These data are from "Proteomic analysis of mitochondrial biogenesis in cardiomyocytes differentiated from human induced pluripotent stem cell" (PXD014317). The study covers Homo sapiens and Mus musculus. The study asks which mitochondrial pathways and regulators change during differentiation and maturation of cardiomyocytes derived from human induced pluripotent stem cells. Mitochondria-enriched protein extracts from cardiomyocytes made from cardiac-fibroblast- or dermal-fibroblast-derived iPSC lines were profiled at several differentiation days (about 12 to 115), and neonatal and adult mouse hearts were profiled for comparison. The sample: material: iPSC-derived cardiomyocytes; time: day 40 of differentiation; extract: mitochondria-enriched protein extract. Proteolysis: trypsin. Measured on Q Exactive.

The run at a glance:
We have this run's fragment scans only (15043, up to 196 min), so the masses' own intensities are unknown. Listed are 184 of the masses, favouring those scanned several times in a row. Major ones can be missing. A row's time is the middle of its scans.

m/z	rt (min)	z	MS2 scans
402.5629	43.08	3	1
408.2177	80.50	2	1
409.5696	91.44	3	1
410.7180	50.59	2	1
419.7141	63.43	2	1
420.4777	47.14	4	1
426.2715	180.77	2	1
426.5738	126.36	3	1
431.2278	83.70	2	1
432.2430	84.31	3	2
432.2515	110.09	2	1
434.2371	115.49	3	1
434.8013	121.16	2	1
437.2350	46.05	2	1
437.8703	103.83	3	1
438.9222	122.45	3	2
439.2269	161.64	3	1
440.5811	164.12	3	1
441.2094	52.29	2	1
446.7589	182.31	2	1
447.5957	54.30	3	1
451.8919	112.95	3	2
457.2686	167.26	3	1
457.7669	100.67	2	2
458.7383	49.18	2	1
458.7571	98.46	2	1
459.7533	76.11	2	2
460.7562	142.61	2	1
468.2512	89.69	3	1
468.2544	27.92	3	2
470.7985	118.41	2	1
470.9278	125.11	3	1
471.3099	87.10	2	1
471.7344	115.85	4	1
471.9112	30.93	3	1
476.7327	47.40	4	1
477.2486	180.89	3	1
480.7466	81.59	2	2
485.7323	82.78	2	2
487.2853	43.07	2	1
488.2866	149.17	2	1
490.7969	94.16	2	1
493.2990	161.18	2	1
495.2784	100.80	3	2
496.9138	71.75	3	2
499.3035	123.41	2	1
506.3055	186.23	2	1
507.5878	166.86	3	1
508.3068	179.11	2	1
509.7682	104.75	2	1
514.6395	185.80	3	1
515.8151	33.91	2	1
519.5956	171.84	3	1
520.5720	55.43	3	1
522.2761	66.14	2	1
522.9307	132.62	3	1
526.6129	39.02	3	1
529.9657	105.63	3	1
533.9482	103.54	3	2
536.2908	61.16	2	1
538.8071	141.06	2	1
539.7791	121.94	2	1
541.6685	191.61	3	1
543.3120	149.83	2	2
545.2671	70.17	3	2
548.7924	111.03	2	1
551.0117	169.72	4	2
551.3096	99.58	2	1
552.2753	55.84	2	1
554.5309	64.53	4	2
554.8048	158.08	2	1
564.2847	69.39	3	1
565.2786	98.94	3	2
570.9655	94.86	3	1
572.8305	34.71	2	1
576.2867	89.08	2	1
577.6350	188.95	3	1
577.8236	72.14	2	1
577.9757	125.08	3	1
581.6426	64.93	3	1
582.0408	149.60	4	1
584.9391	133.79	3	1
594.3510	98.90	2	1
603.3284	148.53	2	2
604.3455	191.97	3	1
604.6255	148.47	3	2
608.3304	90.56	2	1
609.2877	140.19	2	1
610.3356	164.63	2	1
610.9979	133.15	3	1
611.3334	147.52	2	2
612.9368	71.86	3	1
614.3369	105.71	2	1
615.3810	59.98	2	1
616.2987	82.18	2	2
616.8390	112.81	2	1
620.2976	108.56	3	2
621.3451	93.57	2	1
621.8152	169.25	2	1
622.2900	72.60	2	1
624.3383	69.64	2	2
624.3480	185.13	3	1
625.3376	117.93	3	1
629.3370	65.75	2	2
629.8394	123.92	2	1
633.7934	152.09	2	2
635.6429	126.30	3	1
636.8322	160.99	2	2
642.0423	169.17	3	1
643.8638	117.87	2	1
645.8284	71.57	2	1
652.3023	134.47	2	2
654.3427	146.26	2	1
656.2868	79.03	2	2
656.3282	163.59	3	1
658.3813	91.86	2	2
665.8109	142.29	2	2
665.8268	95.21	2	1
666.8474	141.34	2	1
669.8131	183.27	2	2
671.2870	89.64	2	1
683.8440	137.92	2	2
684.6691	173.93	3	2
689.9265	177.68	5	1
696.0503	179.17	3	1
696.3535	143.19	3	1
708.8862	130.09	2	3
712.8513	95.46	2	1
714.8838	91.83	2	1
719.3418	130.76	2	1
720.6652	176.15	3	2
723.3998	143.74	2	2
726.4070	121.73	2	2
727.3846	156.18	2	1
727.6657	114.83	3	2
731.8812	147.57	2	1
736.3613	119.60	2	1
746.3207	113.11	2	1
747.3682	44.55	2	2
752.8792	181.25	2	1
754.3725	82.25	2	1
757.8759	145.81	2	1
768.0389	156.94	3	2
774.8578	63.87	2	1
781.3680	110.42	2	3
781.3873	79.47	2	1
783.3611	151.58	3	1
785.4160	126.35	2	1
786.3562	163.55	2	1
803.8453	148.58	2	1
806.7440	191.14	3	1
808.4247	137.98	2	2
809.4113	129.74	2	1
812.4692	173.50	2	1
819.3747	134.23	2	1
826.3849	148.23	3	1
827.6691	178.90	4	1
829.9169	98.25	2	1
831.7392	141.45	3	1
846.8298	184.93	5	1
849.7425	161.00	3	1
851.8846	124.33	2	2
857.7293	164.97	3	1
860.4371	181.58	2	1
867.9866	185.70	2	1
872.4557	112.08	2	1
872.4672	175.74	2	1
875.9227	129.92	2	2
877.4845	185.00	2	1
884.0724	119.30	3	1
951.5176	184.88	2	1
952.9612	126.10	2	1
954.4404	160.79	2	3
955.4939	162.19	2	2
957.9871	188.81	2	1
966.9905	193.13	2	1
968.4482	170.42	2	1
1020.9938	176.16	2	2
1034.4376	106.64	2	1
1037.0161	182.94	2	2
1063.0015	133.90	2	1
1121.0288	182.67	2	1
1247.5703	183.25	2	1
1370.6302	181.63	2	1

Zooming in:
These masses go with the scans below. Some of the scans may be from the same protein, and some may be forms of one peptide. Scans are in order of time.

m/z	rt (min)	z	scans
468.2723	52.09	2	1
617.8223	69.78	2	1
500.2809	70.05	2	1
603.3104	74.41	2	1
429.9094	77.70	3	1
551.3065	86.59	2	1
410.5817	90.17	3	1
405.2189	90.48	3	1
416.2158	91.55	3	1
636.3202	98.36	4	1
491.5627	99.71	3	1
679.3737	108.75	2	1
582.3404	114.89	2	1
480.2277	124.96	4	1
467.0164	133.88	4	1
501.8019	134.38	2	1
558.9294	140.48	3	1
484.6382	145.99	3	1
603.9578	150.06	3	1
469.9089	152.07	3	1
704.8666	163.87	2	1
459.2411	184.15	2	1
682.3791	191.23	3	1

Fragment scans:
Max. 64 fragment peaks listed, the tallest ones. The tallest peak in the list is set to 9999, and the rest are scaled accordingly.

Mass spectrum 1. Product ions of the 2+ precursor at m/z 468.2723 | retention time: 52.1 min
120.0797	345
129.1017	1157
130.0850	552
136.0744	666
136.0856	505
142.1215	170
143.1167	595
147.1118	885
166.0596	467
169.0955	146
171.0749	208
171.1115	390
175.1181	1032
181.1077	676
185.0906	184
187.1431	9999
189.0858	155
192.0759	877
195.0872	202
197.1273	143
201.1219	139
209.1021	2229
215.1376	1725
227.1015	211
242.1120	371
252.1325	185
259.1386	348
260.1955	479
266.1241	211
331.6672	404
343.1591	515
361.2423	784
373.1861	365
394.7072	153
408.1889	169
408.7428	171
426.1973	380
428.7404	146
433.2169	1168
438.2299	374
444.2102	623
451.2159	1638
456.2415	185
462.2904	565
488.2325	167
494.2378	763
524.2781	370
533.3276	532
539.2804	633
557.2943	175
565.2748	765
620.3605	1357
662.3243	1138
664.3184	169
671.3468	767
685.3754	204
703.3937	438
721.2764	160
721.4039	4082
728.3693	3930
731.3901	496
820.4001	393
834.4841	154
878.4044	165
Likeliest peptide: none found

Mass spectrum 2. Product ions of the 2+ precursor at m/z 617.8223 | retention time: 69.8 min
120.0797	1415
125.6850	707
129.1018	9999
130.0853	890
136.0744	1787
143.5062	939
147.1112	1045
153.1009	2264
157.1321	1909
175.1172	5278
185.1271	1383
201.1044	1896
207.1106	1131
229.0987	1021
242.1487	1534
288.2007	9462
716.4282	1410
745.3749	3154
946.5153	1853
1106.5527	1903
Likeliest peptide: KC[+57.0215]TELISDIR
Reliability: firm
From: Nebulette (NEBL, O76041)
Peak identities:
  175.1172 y1
  288.2007 y2
  716.4282 y6
  745.3749 b6
  946.5153 y8
  1106.5527 y9

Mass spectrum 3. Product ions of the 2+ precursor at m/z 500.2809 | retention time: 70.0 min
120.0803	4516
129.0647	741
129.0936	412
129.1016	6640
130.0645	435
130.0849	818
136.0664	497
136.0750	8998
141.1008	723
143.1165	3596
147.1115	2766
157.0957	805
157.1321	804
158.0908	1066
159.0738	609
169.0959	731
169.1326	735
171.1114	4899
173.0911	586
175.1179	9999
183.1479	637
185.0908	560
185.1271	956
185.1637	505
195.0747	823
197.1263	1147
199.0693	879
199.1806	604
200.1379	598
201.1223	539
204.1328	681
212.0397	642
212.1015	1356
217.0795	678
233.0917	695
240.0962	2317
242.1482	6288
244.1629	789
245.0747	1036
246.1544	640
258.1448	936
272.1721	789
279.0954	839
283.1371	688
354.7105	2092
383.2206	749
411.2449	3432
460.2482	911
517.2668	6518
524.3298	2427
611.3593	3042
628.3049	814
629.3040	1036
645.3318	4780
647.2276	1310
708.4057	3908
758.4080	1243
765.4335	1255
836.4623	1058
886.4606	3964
Likeliest peptide: IGALQGAVDR
Reliability: firm
From: Conserved oligomeric Golgi complex subunit 5 (COG5, Q9UP83)
Peak identities:
  129.0647 internal GA
  143.1165 a2
  157.1321 internal AL-CO
  158.0908 y1-NH3
  171.1114 b2
  175.1179 y1
  185.1271 internal AL
  242.1482 b3
  460.2482 y4
  517.2668 y5
  628.3049 y6-NH3
  645.3318 y6
  758.4080 y7
  886.4606 y9
Apparently also in the isolation window: QEYDEAGPSIVHR/3 at m/z 500.91, with y3 411.2449, y4 524.3298, y5 611.3593, y6 708.4057, y7 765.4335, y8 836.4623

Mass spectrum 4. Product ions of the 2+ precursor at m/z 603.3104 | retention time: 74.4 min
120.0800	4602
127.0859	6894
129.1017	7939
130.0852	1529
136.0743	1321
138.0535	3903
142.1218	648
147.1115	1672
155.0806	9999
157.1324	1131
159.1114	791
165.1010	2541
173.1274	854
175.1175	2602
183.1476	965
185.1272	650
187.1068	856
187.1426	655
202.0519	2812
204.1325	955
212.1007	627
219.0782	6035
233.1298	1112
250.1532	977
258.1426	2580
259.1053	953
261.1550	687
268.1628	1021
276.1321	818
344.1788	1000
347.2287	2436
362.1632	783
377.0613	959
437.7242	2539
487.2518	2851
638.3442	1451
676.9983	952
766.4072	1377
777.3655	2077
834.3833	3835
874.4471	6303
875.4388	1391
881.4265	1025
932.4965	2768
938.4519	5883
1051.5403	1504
Likeliest peptide: GPLGDQYQTVK
Reliability: firm
From: Laminin subunit beta-2 (LAMB2, P55268)
Peak identities:
  127.0859 a2
  129.1017 y1-H2O
  130.0852 y1-NH3
  136.0743 imm(Y)
  147.1115 y1
  155.0806 b2
  250.1532 b3-H2O
  268.1628 b3
  347.2287 y3
  638.3442 y5
  766.4072 y6
  881.4265 y7
  938.4519 y8
  1051.5403 y9

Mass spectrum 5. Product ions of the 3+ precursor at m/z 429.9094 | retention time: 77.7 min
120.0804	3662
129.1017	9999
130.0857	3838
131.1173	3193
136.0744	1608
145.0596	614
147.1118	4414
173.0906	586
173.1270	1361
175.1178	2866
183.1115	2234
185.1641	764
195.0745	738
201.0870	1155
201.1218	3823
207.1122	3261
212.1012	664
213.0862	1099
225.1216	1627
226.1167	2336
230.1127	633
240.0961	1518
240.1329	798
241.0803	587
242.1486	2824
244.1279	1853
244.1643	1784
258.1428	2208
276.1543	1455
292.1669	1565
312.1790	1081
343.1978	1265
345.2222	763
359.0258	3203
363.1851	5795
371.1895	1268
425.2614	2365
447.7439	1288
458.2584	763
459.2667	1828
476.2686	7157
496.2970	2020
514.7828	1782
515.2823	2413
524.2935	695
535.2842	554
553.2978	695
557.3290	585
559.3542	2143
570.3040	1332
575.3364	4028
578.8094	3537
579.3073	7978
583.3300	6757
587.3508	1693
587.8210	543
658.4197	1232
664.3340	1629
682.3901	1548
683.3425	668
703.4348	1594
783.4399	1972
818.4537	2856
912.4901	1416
Likeliest peptide: LQEELAKLSEK
Reliability: firm
From: GRIP1-associated protein 1 (GRIPAP1, Q4V328)
Peak identities:
  129.1017 y1-H2O
  130.0857 y1-NH3
  147.1118 y1
  173.0906 y3-H2O++
  225.1216 b2-NH3
  242.1486 b2
  258.1428 y2-H2O
  276.1543 y2
  343.1978 a3
  363.1851 y3
  371.1895 b3
  458.2584 y4-H2O
  459.2667 y8++
  476.2686 y4
  514.7828 y9-H2O++
  578.8094 y10-H2O++
  579.3073 y10-NH3++
  587.8210 y10++

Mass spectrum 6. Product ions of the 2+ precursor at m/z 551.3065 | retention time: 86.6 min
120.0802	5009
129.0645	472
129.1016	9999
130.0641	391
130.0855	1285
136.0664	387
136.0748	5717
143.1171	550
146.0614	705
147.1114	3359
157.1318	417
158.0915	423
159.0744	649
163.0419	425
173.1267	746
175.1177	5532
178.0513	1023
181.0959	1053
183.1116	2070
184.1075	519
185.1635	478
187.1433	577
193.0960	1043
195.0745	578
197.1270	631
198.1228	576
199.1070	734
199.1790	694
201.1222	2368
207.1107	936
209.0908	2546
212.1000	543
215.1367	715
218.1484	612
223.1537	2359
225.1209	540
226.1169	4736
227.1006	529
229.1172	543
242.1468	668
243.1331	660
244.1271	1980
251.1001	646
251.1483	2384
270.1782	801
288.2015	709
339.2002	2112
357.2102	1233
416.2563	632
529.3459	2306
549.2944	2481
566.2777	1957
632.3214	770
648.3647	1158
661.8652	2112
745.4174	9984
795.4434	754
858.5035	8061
Likeliest peptide: KDLLQDLEK
Reliability: good
From: Coiled-coil domain-containing protein 69 (Ccdc69, Q3TCJ8, Mus musculus)
Peak identities:
  129.1016 y1-H2O
  130.0855 y1-NH3
  147.1114 y1
  226.1169 b2-H2O
  227.1006 b2-NH3
  244.1271 b2
  339.2002 b3-H2O
  357.2102 b3
  632.3214 y5

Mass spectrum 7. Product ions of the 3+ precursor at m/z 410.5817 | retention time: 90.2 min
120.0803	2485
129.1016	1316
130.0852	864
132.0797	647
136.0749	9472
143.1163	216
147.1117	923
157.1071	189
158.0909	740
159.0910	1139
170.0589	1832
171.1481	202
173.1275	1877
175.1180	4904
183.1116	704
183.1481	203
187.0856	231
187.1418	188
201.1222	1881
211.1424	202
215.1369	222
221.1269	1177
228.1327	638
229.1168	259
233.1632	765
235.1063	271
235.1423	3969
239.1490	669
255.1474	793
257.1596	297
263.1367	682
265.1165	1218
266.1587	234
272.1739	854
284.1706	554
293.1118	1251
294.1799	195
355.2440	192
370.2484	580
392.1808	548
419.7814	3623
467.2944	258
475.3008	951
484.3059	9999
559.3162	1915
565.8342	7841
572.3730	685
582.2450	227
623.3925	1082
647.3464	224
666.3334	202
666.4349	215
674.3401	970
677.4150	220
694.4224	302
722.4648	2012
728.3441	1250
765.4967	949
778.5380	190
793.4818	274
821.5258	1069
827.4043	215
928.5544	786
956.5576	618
Likeliest peptide: VYEVVRPLVR
Reliability: firm
From: Protein unc-45 homolog B (UNC45B, Q8IWX7)
Peak identities:
  136.0749 imm(Y)
  157.1071 y1-H2O
  158.0909 y1-NH3
  175.1180 y1
  183.1481 internal PL-CO
  201.1222 internal EV-CO
  211.1424 internal PL
  229.1168 internal EV
  235.1423 a2
  257.1596 y2-NH3
  263.1367 b2
  265.1165 internal YE-CO
  293.1118 internal YE
  355.2440 internal VVR
  370.2484 y6++
  392.1808 b3
  419.7814 y7++
  467.2944 y4-NH3
  475.3008 y8-H2O++
  484.3059 y8++
  565.8342 y9++
  623.3925 y5-NH3
  722.4648 y6-NH3
  821.5258 y7-NH3
  928.5544 a8
  956.5576 b8

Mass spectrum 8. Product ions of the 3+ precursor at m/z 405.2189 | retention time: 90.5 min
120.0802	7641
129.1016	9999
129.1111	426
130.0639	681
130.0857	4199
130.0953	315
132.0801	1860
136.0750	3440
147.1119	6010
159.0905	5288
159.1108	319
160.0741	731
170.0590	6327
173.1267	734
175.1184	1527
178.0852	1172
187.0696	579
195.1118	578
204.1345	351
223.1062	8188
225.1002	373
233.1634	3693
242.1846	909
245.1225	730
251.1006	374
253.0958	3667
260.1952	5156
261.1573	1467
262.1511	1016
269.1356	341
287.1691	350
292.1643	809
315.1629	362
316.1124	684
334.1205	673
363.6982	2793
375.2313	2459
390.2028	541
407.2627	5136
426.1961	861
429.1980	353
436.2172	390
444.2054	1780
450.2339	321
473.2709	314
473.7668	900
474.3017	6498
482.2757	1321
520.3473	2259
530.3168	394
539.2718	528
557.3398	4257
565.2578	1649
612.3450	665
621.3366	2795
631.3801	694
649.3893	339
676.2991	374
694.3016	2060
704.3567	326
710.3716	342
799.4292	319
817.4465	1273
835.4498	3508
Likeliest peptide: LYTNDSIFLK
Reliability: good
From: LysM and putative peptidoglycan-binding domain-containing protein 1 (LYSMD1, Q96S90)
Peak identities:
  120.0802 imm(F)
  129.1016 y1-H2O
  130.0857 y1-NH3
  136.0750 imm(Y)
  147.1119 y1
  204.1345 y3++
  242.1846 y2-H2O
  260.1952 y2
  407.2627 y3
  520.3473 y4
  694.3016 b6

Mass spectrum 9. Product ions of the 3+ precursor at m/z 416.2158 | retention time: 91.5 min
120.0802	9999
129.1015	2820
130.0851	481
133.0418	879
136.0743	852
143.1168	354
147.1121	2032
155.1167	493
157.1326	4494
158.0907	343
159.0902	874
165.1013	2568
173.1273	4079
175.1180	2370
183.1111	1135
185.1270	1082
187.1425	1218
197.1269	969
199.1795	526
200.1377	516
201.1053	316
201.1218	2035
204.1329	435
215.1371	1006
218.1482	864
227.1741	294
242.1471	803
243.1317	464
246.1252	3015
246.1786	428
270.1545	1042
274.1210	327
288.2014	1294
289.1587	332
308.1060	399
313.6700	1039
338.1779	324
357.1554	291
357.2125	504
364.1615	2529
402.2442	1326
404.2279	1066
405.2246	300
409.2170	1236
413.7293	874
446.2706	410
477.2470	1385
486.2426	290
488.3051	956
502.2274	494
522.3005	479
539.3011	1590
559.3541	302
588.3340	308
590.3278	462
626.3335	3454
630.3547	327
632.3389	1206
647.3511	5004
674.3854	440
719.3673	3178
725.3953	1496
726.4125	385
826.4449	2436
Likeliest peptide: FC[+57.0215]ITVSHLNR
Reliability: firm
From: Peroxisomal membrane protein 11B (PEX11B, O96011)
Peak identities:
  120.0802 imm(F)
  133.0418 imm(C(cam))
  158.0907 y1-NH3
  175.1180 y1
  270.1545 y4++
  289.1587 y2
  308.1060 b2
  313.6700 y5++
  338.1779 internal SHL
  402.2442 y3
  413.7293 y7++
  539.3011 y4
  626.3335 y5
  725.3953 y6
  826.4449 y7

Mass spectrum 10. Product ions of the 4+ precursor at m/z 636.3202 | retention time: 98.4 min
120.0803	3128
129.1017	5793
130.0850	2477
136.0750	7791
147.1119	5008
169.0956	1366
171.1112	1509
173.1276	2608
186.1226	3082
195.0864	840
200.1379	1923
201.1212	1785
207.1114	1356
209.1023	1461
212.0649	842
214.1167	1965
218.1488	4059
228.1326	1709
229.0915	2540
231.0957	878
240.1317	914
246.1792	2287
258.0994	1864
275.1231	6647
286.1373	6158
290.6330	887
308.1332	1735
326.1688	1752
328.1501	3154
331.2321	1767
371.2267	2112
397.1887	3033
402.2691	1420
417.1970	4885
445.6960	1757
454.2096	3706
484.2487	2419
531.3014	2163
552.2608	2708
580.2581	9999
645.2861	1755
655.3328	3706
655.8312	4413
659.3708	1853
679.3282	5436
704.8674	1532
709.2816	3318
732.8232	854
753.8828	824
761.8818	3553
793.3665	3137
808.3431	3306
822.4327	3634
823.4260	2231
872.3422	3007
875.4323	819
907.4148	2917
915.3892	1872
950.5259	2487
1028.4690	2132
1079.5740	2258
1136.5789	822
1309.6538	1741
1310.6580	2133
Likeliest peptide: HHAAYVNNLNVTEEKYQEALAK
Reliability: firm
From: Superoxide dismutase [Mn], mitochondrial (SOD2, P04179)
Peak identities:
  129.1017 y1-H2O
  130.0850 y1-NH3
  136.0750 imm(Y)
  147.1119 y1
  186.1226 internal VN-CO
  200.1379 y2-H2O
  201.1212 y2-NH3
  209.1023 b4++
  214.1167 internal VN
  218.1488 y2
  228.1326 internal NL
  229.0915 internal NN
  231.0957 internal TE
  275.1231 b2
  290.6330 b5++
  328.1501 b3-H2O
  331.2321 y3
  397.1887 b7++
  402.2691 y4
  417.1970 b4
  445.6960 b8-NH3++
  454.2096 b8++
  552.2608 a5
  580.2581 b5
  655.3328 y11++
  655.8312 y11++ 13C
  659.3708 y6
  679.3282 b6
  704.8674 y12++
  761.8818 y13++
  793.3665 b7
  822.4327 y7
  907.4148 b8
  950.5259 y8
  1079.5740 y9
  1309.6538 y11
  1310.6580 y11 13C

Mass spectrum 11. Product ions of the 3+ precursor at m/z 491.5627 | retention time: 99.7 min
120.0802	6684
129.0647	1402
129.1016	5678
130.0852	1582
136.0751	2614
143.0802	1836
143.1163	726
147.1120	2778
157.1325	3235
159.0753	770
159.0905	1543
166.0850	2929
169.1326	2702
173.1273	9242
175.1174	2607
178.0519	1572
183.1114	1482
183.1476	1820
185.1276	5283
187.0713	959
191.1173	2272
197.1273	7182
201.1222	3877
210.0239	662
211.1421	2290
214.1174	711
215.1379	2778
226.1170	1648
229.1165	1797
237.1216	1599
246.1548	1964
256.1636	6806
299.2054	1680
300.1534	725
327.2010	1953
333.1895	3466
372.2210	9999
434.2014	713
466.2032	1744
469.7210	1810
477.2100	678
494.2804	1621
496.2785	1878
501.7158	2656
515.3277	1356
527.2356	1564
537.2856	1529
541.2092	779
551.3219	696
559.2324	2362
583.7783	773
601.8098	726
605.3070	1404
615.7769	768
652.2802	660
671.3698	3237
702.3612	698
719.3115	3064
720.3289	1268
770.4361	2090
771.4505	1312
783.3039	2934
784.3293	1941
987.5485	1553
Likeliest peptide: EILDAFDKM[+15.9949]C[+57.0215]SK
Reliability: firm
From: Prosaposin (PSAP, P07602)
Peak identities:
  120.0802 imm(F)
  129.1016 y1-H2O
  130.0852 y1-NH3
  147.1120 y1
  215.1379 a2
  434.2014 y7-CH4SO++
  466.2032 y7++
  469.7210 y8-CH4SO++
  477.2100 y4-CH4SO
  501.7158 y8++
  527.2356 y9-CH4SO++
  541.2092 y4
  559.2324 y9++
  583.7783 y10-CH4SO++
  605.3070 y5-CH4SO
  615.7769 y10++
  652.2802 y5-NH3
  720.3289 y6-CH4SO
  784.3293 y6

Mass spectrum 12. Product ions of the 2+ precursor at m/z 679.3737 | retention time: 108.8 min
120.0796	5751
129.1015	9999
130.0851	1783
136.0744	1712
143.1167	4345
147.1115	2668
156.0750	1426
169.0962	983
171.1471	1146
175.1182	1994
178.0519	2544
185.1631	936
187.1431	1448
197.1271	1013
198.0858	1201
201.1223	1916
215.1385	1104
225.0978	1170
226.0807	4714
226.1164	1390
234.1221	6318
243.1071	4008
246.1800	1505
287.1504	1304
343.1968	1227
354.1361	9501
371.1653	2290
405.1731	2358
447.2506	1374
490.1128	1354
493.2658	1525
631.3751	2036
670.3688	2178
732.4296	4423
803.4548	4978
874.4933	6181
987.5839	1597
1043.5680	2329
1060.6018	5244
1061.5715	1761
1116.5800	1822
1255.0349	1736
Likeliest peptide: QNQLAATLASNVK
Reliability: firm
From: Nebulette (NEBL, O76041)
Peak identities:
  129.1015 y1-H2O
  130.0851 y1-NH3
  147.1115 y1
  187.1431 internal TL-CO
  197.1271 internal TL-H2O
  215.1385 internal TL
  225.0978 b2-H2O
  226.0807 b2-NH3
  243.1071 b2
  246.1800 y2
  343.1968 y3-NH3
  354.1361 b3-NH3
  371.1653 b3
  447.2506 y4
  631.3751 y6
  670.3688 prec-H2O++
  732.4296 y7
  803.4548 y8
  874.4933 y9
  987.5839 y10

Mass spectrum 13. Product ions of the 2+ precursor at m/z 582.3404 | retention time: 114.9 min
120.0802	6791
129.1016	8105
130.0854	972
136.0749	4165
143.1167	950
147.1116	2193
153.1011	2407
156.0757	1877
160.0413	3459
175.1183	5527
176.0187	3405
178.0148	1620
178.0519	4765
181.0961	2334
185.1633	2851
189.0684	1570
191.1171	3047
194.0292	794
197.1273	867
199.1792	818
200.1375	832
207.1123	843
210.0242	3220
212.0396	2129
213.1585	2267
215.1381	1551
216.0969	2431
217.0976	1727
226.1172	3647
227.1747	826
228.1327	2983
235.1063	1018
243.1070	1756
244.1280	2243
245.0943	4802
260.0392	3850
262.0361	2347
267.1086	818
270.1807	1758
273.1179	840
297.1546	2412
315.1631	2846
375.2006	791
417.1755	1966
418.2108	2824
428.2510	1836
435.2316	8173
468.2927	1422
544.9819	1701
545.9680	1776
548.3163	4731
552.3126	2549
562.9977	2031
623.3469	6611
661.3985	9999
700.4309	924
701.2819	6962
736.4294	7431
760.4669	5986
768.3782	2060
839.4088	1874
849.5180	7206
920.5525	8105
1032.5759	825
Likeliest peptide: DKALLATLYR
Reliability: firm
From: Protein unc-45 homolog B (UNC45B, Q8IWX7)
Peak identities:
  136.0749 imm(Y)
  175.1183 y1
  226.1172 b2-H2O
  244.1280 b2
  297.1546 b3-H2O
  315.1631 b3
  428.2510 b4
  552.3126 y4
  623.3469 y5
  736.4294 y6
  849.5180 y7
  920.5525 y8

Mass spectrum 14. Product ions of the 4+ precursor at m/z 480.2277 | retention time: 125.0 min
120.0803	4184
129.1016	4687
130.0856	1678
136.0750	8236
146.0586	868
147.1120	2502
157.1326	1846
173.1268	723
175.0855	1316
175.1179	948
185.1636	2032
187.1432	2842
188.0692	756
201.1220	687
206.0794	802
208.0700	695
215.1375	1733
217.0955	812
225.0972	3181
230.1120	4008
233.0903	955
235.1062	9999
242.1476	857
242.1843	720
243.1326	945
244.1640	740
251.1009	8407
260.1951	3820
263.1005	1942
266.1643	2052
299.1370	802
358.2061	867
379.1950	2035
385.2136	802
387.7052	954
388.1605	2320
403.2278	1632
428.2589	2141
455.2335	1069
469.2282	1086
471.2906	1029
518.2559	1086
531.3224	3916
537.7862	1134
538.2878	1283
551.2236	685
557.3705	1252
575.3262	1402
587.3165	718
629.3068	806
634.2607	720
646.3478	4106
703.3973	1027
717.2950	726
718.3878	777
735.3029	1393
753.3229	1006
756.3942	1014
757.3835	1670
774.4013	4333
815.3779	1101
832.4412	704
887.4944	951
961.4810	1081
Likeliest peptide: DYSHYYTTIQDLRDK
Reliability: good
From: Keratin, type I cytoskeletal 19 (KRT19, P08727) (or a close relative)
Peak identities:
  129.1016 y1-H2O
  130.0856 y1-NH3
  136.0750 imm(Y)
  147.1120 y1
  251.1009 a2
  266.1643 y4++
  379.1950 y6-NH3++
  387.7052 y6++
  388.1605 internal YSH
  518.2559 y12+++
  531.3224 y4
  551.2236 internal YSHY
  646.3478 y5
  756.3942 y6-H2O
  757.3835 y6-NH3
  774.4013 y6
  887.4944 y7

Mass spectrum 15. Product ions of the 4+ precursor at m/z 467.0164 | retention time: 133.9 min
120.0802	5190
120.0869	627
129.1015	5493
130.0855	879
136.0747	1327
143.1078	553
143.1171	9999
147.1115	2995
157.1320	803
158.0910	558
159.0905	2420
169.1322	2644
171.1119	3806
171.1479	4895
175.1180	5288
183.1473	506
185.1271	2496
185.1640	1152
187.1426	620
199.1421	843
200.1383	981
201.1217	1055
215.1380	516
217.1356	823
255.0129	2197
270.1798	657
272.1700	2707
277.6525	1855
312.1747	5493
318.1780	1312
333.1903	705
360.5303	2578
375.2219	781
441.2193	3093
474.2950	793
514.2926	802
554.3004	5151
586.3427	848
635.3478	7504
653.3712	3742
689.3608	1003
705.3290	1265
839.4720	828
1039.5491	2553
Likeliest peptide: GLVVTDLKAESVVLEHR
Reliability: firm
From: Chitinase domain-containing protein 1 (CHID1, Q9BWS9)
Peak identities:
  143.1171 a2
  158.0910 y1-NH3
  171.1119 b2
  171.1479 internal VV-CO
  175.1180 y1
  199.1421 internal VV
  200.1383 internal KA
  201.1217 internal VT
  270.1798 b3
  277.6525 y4++
  312.1747 y2
  318.1780 y5-H2O++
  441.2193 y3
  554.3004 y4
  653.3712 y5
  839.4720 y7
  1039.5491 y9

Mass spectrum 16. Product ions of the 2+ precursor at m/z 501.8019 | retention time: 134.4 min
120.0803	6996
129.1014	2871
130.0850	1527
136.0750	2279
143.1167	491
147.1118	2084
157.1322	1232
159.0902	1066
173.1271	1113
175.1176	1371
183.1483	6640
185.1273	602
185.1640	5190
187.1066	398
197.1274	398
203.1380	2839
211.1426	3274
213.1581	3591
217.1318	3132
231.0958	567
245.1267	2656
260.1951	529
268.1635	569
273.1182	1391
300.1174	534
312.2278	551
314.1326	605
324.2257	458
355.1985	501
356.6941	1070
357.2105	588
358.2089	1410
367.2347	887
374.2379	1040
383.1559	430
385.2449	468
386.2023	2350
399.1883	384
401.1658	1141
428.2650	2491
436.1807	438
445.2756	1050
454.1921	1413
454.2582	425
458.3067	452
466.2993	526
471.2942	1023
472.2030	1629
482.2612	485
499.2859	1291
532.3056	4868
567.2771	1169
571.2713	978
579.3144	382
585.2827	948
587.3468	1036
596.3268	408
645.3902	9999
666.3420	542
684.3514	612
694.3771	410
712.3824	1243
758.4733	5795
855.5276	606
Likeliest peptide: FPILSANIK
Reliability: firm
From: 5'-nucleotidase (NT5E, P21589)
Peak identities:
  120.0803 imm(F)
  129.1014 y1-H2O
  130.0850 y1-NH3
  147.1118 y1
  183.1483 internal PI-CO
  211.1426 internal PI
  217.1318 a2
  245.1267 b2
  260.1951 y2
  273.1182 internal SAN
  324.2257 internal PIL
  357.2105 y3-NH3
  358.2089 b3
  374.2379 y3
  385.2449 internal ILSA
  386.2023 internal LSAN
  428.2650 y8++
  445.2756 y4
  471.2942 b4
  532.3056 y5
  645.3902 y6
  758.4733 y7
  855.5276 y8

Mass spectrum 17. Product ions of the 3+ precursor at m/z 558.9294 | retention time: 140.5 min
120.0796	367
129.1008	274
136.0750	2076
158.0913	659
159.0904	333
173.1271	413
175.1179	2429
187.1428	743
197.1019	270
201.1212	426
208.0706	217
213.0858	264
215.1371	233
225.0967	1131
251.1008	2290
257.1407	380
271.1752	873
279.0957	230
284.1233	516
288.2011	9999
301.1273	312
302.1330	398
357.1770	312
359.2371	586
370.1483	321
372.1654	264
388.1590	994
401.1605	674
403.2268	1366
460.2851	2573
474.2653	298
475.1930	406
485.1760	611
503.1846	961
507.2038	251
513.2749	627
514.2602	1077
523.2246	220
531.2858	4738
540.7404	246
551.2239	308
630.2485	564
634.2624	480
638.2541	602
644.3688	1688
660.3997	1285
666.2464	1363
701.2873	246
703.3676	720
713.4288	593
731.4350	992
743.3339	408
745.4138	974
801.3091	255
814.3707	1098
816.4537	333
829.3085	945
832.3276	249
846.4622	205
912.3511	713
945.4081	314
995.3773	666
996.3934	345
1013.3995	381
Against scan 14, the neutral mass is about 243.12 Da lighter. Moved by the same mass: scan 14's y4 to 288.2011 (y2 here), y5 to 403.2268 (y3 here), y6 to 531.2858 (y4 here), y7 to 644.3688 (y5 here).
Likeliest peptide: DYSHYYTTIQDLR
Reliability: firm
From: Keratin, type I cytoskeletal 19 (KRT19, P08727) (or a close relative)
Peak identities:
  136.0750 imm(Y)
  158.0913 y1-NH3
  175.1179 y1
  187.1428 internal TI-CO
  197.1019 internal SH-CO
  215.1371 internal TI
  225.0967 internal SH
  251.1008 a2
  257.1407 y4-H2O++
  271.1752 y2-NH3
  279.0957 b2
  288.2011 y2
  301.1273 internal HY
  357.1770 internal IQD
  370.1483 internal YSH-H2O
  388.1590 internal YSH
  403.2268 y3
  475.1930 a4
  485.1760 b4-H2O
  503.1846 b4
  507.2038 b8-H2O++
  513.2749 y4-H2O
  514.2602 y4-NH3
  531.2858 y4
  551.2239 internal YSHY
  638.2541 a5
  644.3688 y5
  666.2464 b5
  745.4138 y6
  801.3091 a6
  829.3085 b6
  846.4622 y7
  912.3511 b7-H2O
  1013.3995 b8-H2O
Apparently also in the isolation window: FSHEEIAMATVTALR/3 at m/z 559.29, with y3 359.2371, b3 372.1654, y4 460.2851, b5 630.2485, y6 660.3997, y7 731.4350, b6 743.3339, b7 814.3707, b8 945.4081

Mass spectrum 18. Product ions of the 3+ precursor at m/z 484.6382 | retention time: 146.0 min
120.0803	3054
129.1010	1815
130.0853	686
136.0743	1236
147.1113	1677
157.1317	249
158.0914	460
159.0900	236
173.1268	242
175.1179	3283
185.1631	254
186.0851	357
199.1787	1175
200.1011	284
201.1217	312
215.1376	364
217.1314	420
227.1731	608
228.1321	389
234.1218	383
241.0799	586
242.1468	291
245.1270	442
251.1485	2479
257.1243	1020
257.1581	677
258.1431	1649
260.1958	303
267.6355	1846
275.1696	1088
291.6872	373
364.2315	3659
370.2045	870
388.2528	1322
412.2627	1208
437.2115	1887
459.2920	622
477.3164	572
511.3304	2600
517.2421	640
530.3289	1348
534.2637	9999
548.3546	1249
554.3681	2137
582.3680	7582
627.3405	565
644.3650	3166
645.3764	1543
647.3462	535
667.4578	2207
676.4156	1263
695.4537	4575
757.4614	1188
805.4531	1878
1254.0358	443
Likeliest peptide: RLAAVALINAAIQK
Reliability: firm
From: Ras GTPase-activating-like protein IQGAP1 (IQGAP1, P46940)
Peak identities:
  129.1010 y1-H2O
  130.0853 y1-NH3
  147.1113 y1
  242.1468 internal AAV
  257.1243 internal NAA
  257.1581 y5-NH3++
  258.1431 y2-NH3
  275.1696 y2
  291.6872 b6++
  370.2045 internal INAA
  388.2528 y3
  412.2627 b4
  459.2920 y4
  511.3304 b5
  530.3289 y5
  582.3680 b6
  627.3405 y6-NH3
  644.3650 y6
  667.4578 a7
  695.4537 b7
  757.4614 y7

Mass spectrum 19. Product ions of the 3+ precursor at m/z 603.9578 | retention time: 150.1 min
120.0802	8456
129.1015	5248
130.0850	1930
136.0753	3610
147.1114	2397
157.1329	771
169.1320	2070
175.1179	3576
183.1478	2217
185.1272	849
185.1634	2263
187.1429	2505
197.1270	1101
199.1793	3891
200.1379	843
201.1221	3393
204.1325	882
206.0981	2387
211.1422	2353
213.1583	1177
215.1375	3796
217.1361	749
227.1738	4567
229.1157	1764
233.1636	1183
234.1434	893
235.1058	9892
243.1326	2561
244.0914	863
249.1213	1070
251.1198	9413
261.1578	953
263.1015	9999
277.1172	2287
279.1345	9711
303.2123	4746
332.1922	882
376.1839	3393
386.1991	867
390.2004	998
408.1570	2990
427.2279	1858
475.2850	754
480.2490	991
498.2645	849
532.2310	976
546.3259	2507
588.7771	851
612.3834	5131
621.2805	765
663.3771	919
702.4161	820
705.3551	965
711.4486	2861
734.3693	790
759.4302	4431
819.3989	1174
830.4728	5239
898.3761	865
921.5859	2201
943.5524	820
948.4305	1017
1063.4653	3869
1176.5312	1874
Likeliest peptide: MFEILLDENSEADKR
Reliability: firm
From: Protein unc-45 homolog B (UNC45B, Q8IWX7)
Peak identities:
  120.0802 imm(F)
  175.1179 y1
  251.1198 a2
  303.2123 y2
  390.2004 internal FEI
  408.1570 b3
  532.2310 y9++
  588.7771 y10++
  705.3551 y6
  819.3989 y7
  948.4305 y8
  1063.4653 y9
  1176.5312 y10

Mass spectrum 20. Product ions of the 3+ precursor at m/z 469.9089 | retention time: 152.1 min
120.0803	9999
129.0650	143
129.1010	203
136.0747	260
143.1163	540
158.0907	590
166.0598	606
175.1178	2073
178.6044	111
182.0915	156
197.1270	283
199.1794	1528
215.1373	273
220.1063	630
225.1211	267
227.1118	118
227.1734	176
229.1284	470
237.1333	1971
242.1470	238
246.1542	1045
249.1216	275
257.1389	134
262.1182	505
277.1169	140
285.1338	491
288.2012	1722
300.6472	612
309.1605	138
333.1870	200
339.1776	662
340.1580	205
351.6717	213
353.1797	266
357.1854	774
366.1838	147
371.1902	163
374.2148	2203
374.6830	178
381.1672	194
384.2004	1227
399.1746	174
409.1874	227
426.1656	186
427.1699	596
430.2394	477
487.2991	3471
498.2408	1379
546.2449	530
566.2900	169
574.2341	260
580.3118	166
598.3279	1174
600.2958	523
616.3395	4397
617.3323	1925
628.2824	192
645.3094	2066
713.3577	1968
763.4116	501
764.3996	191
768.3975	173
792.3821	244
Likeliest peptide: LDDTSLEFLQAR
Reliability: tentative
Also possible: LDDTSLFELQAR [speculative]
Two adjacent residues could be the other way round.
From: F-box/LRR-repeat protein 4 (Fbxl4, Q8BH70, Mus musculus), if the peptide is right
Peak identities (best match):
  120.0803 imm(F)
  158.0907 y1-NH3
  175.1178 y1
  229.1284 y2-NH3
  246.1542 y2
  249.1216 internal EF-CO
  277.1169 internal EF
  357.1854 y3-NH3
  374.2148 y3
  430.2394 y7-NH3++
  487.2991 y4
  645.3094 b6
  763.4116 y6

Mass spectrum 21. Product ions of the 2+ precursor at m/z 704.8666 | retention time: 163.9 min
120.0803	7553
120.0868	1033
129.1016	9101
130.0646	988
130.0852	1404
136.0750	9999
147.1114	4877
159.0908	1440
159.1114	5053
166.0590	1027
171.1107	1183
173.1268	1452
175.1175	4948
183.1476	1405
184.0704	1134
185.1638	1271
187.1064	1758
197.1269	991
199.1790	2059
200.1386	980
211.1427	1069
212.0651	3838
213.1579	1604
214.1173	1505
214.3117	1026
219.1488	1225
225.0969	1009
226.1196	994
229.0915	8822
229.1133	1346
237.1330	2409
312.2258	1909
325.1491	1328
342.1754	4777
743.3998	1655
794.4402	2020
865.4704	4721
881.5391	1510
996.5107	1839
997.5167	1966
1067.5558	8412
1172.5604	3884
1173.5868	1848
Likeliest peptide: NNIAMALE[+14.0157]VTYR
Reliability: good
From: ATP synthase peripheral stalk subunit b, mitochondrial (ATP5PB, P24539)
Peak identities:
  136.0750 imm(Y)
  175.1175 y1
  212.0651 b2-NH3
  229.0915 b2
  325.1491 b3-NH3
  342.1754 b3
  794.4402 y6
  865.4704 y7
  996.5107 y8
  997.5167 y8 13C
  1067.5558 y9

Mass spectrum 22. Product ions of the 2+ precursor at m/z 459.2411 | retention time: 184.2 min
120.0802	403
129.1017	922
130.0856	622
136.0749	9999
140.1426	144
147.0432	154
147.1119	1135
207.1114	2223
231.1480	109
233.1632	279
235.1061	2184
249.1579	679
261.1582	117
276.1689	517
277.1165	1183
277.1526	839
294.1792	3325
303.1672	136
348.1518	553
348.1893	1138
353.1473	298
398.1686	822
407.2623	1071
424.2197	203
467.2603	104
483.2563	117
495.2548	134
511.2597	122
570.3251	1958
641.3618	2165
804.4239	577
Likeliest peptide: [+42.0106]-AYAYLFK
Reliability: firm
From: Ras-related protein Rab-2A (RAB2A, P61019)
Peak identities:
  120.0802 imm(F)
  129.1017 y1-H2O
  130.0856 y1-NH3
  136.0749 imm(Y)
  147.1119 y1
  207.1114 internal YA-CO
  233.1632 internal LF-CO
  235.1061 internal YA
  261.1582 internal LF
  276.1689 y2-H2O
  277.1165 b2
  277.1526 y2-NH3
  294.1792 y2
  348.1518 b3
  348.1893 internal AYL
  398.1686 internal YAY
  407.2623 y3
  424.2197 internal YLF
  495.2548 internal AYLF
  570.3251 y4
  641.3618 y5
  804.4239 y6

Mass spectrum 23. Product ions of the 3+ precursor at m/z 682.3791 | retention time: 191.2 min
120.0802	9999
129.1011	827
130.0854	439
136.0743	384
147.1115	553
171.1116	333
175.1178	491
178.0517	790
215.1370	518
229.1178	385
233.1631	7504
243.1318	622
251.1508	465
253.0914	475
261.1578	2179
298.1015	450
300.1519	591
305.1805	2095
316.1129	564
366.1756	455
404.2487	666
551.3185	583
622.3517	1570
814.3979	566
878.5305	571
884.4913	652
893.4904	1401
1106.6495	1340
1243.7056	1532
Likeliest peptide: FLEGELIHDLLTIFVSAK
Reliability: good
From: Eukaryotic translation initiation factor 3 subunit M (EIF3M, Q7L2H7)
Peak identities:
  120.0802 imm(F)
  129.1011 y1-H2O
  130.0854 y1-NH3
  147.1115 y1
  215.1370 internal LT
  229.1178 internal DL
  233.1631 a2
  243.1318 internal LE
  251.1508 internal IH
  253.0914 internal HD
  261.1578 b2
  298.1015 internal EGE-H2O
  300.1519 internal LEG
  305.1805 y3
  316.1129 internal EGE
  366.1756 internal IHD
  404.2487 y4
  551.3185 y5
  622.3517 y11++
  878.5305 y8
  884.4913 y16-NH3++
  1106.6495 y10
  1243.7056 y11

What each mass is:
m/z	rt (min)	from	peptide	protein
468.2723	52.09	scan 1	unknown	-
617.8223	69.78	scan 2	KC[+57.0215]TELISDIR	NEBL
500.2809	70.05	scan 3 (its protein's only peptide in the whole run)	IGALQGAVDR	COG5 (rests on one peptide)
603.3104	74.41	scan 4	GPLGDQYQTVK	LAMB2
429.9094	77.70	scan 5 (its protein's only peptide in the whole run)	LQEELAKLSEK	GRIPAP1 (rests on one peptide)
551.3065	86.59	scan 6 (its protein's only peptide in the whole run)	KDLLQDLEK	Ccdc69 (rests on one peptide)
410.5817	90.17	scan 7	VYEVVRPLVR	UNC45B
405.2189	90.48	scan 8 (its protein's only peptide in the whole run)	LYTNDSIFLK	LYSMD1 (rests on one peptide)
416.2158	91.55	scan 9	FC[+57.0215]ITVSHLNR	PEX11B
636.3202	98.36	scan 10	HHAAYVNNLNVTEEKYQEALAK	SOD2
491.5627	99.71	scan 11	EILDAFDKM[+15.9949]C[+57.0215]SK	PSAP
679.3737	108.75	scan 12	QNQLAATLASNVK	NEBL
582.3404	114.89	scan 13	DKALLATLYR	UNC45B
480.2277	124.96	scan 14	DYSHYYTTIQDLRDK	KRT19 (or a close relative)
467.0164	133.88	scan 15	GLVVTDLKAESVVLEHR	CHID1
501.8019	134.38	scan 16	FPILSANIK	NT5E
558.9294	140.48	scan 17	DYSHYYTTIQDLR	KRT19 (or a close relative)
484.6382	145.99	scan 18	RLAAVALINAAIQK	IQGAP1
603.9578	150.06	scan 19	MFEILLDENSEADKR	UNC45B
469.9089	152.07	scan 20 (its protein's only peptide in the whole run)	LDDTSLEFLQAR (uncertain)	Fbxl4, if the peptide is right (rests on one peptide)
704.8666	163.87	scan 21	NNIAMALE[+14.0157]VTYR	ATP5PB
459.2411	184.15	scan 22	[+42.0106]-AYAYLFK	RAB2A
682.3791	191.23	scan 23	FLEGELIHDLLTIFVSAK	EIF3M

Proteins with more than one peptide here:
- Scans 2 and 12: 2 peptides of Nebulette (NEBL, O76041). These scans cover residues 44-53 and 256-268 of its 1014 residues.
- Scans 7, 13 and 19: 3 peptides of Protein unc-45 homolog B (UNC45B, Q8IWX7). These scans cover residues 38-47, 141-155 and 716-725 of its 931 residues.
- Scans 14 and 17: 2 peptides of Keratin, type I cytoskeletal 19 (KRT19, P08727). These scans cover residues 126-140 of its 400 residues.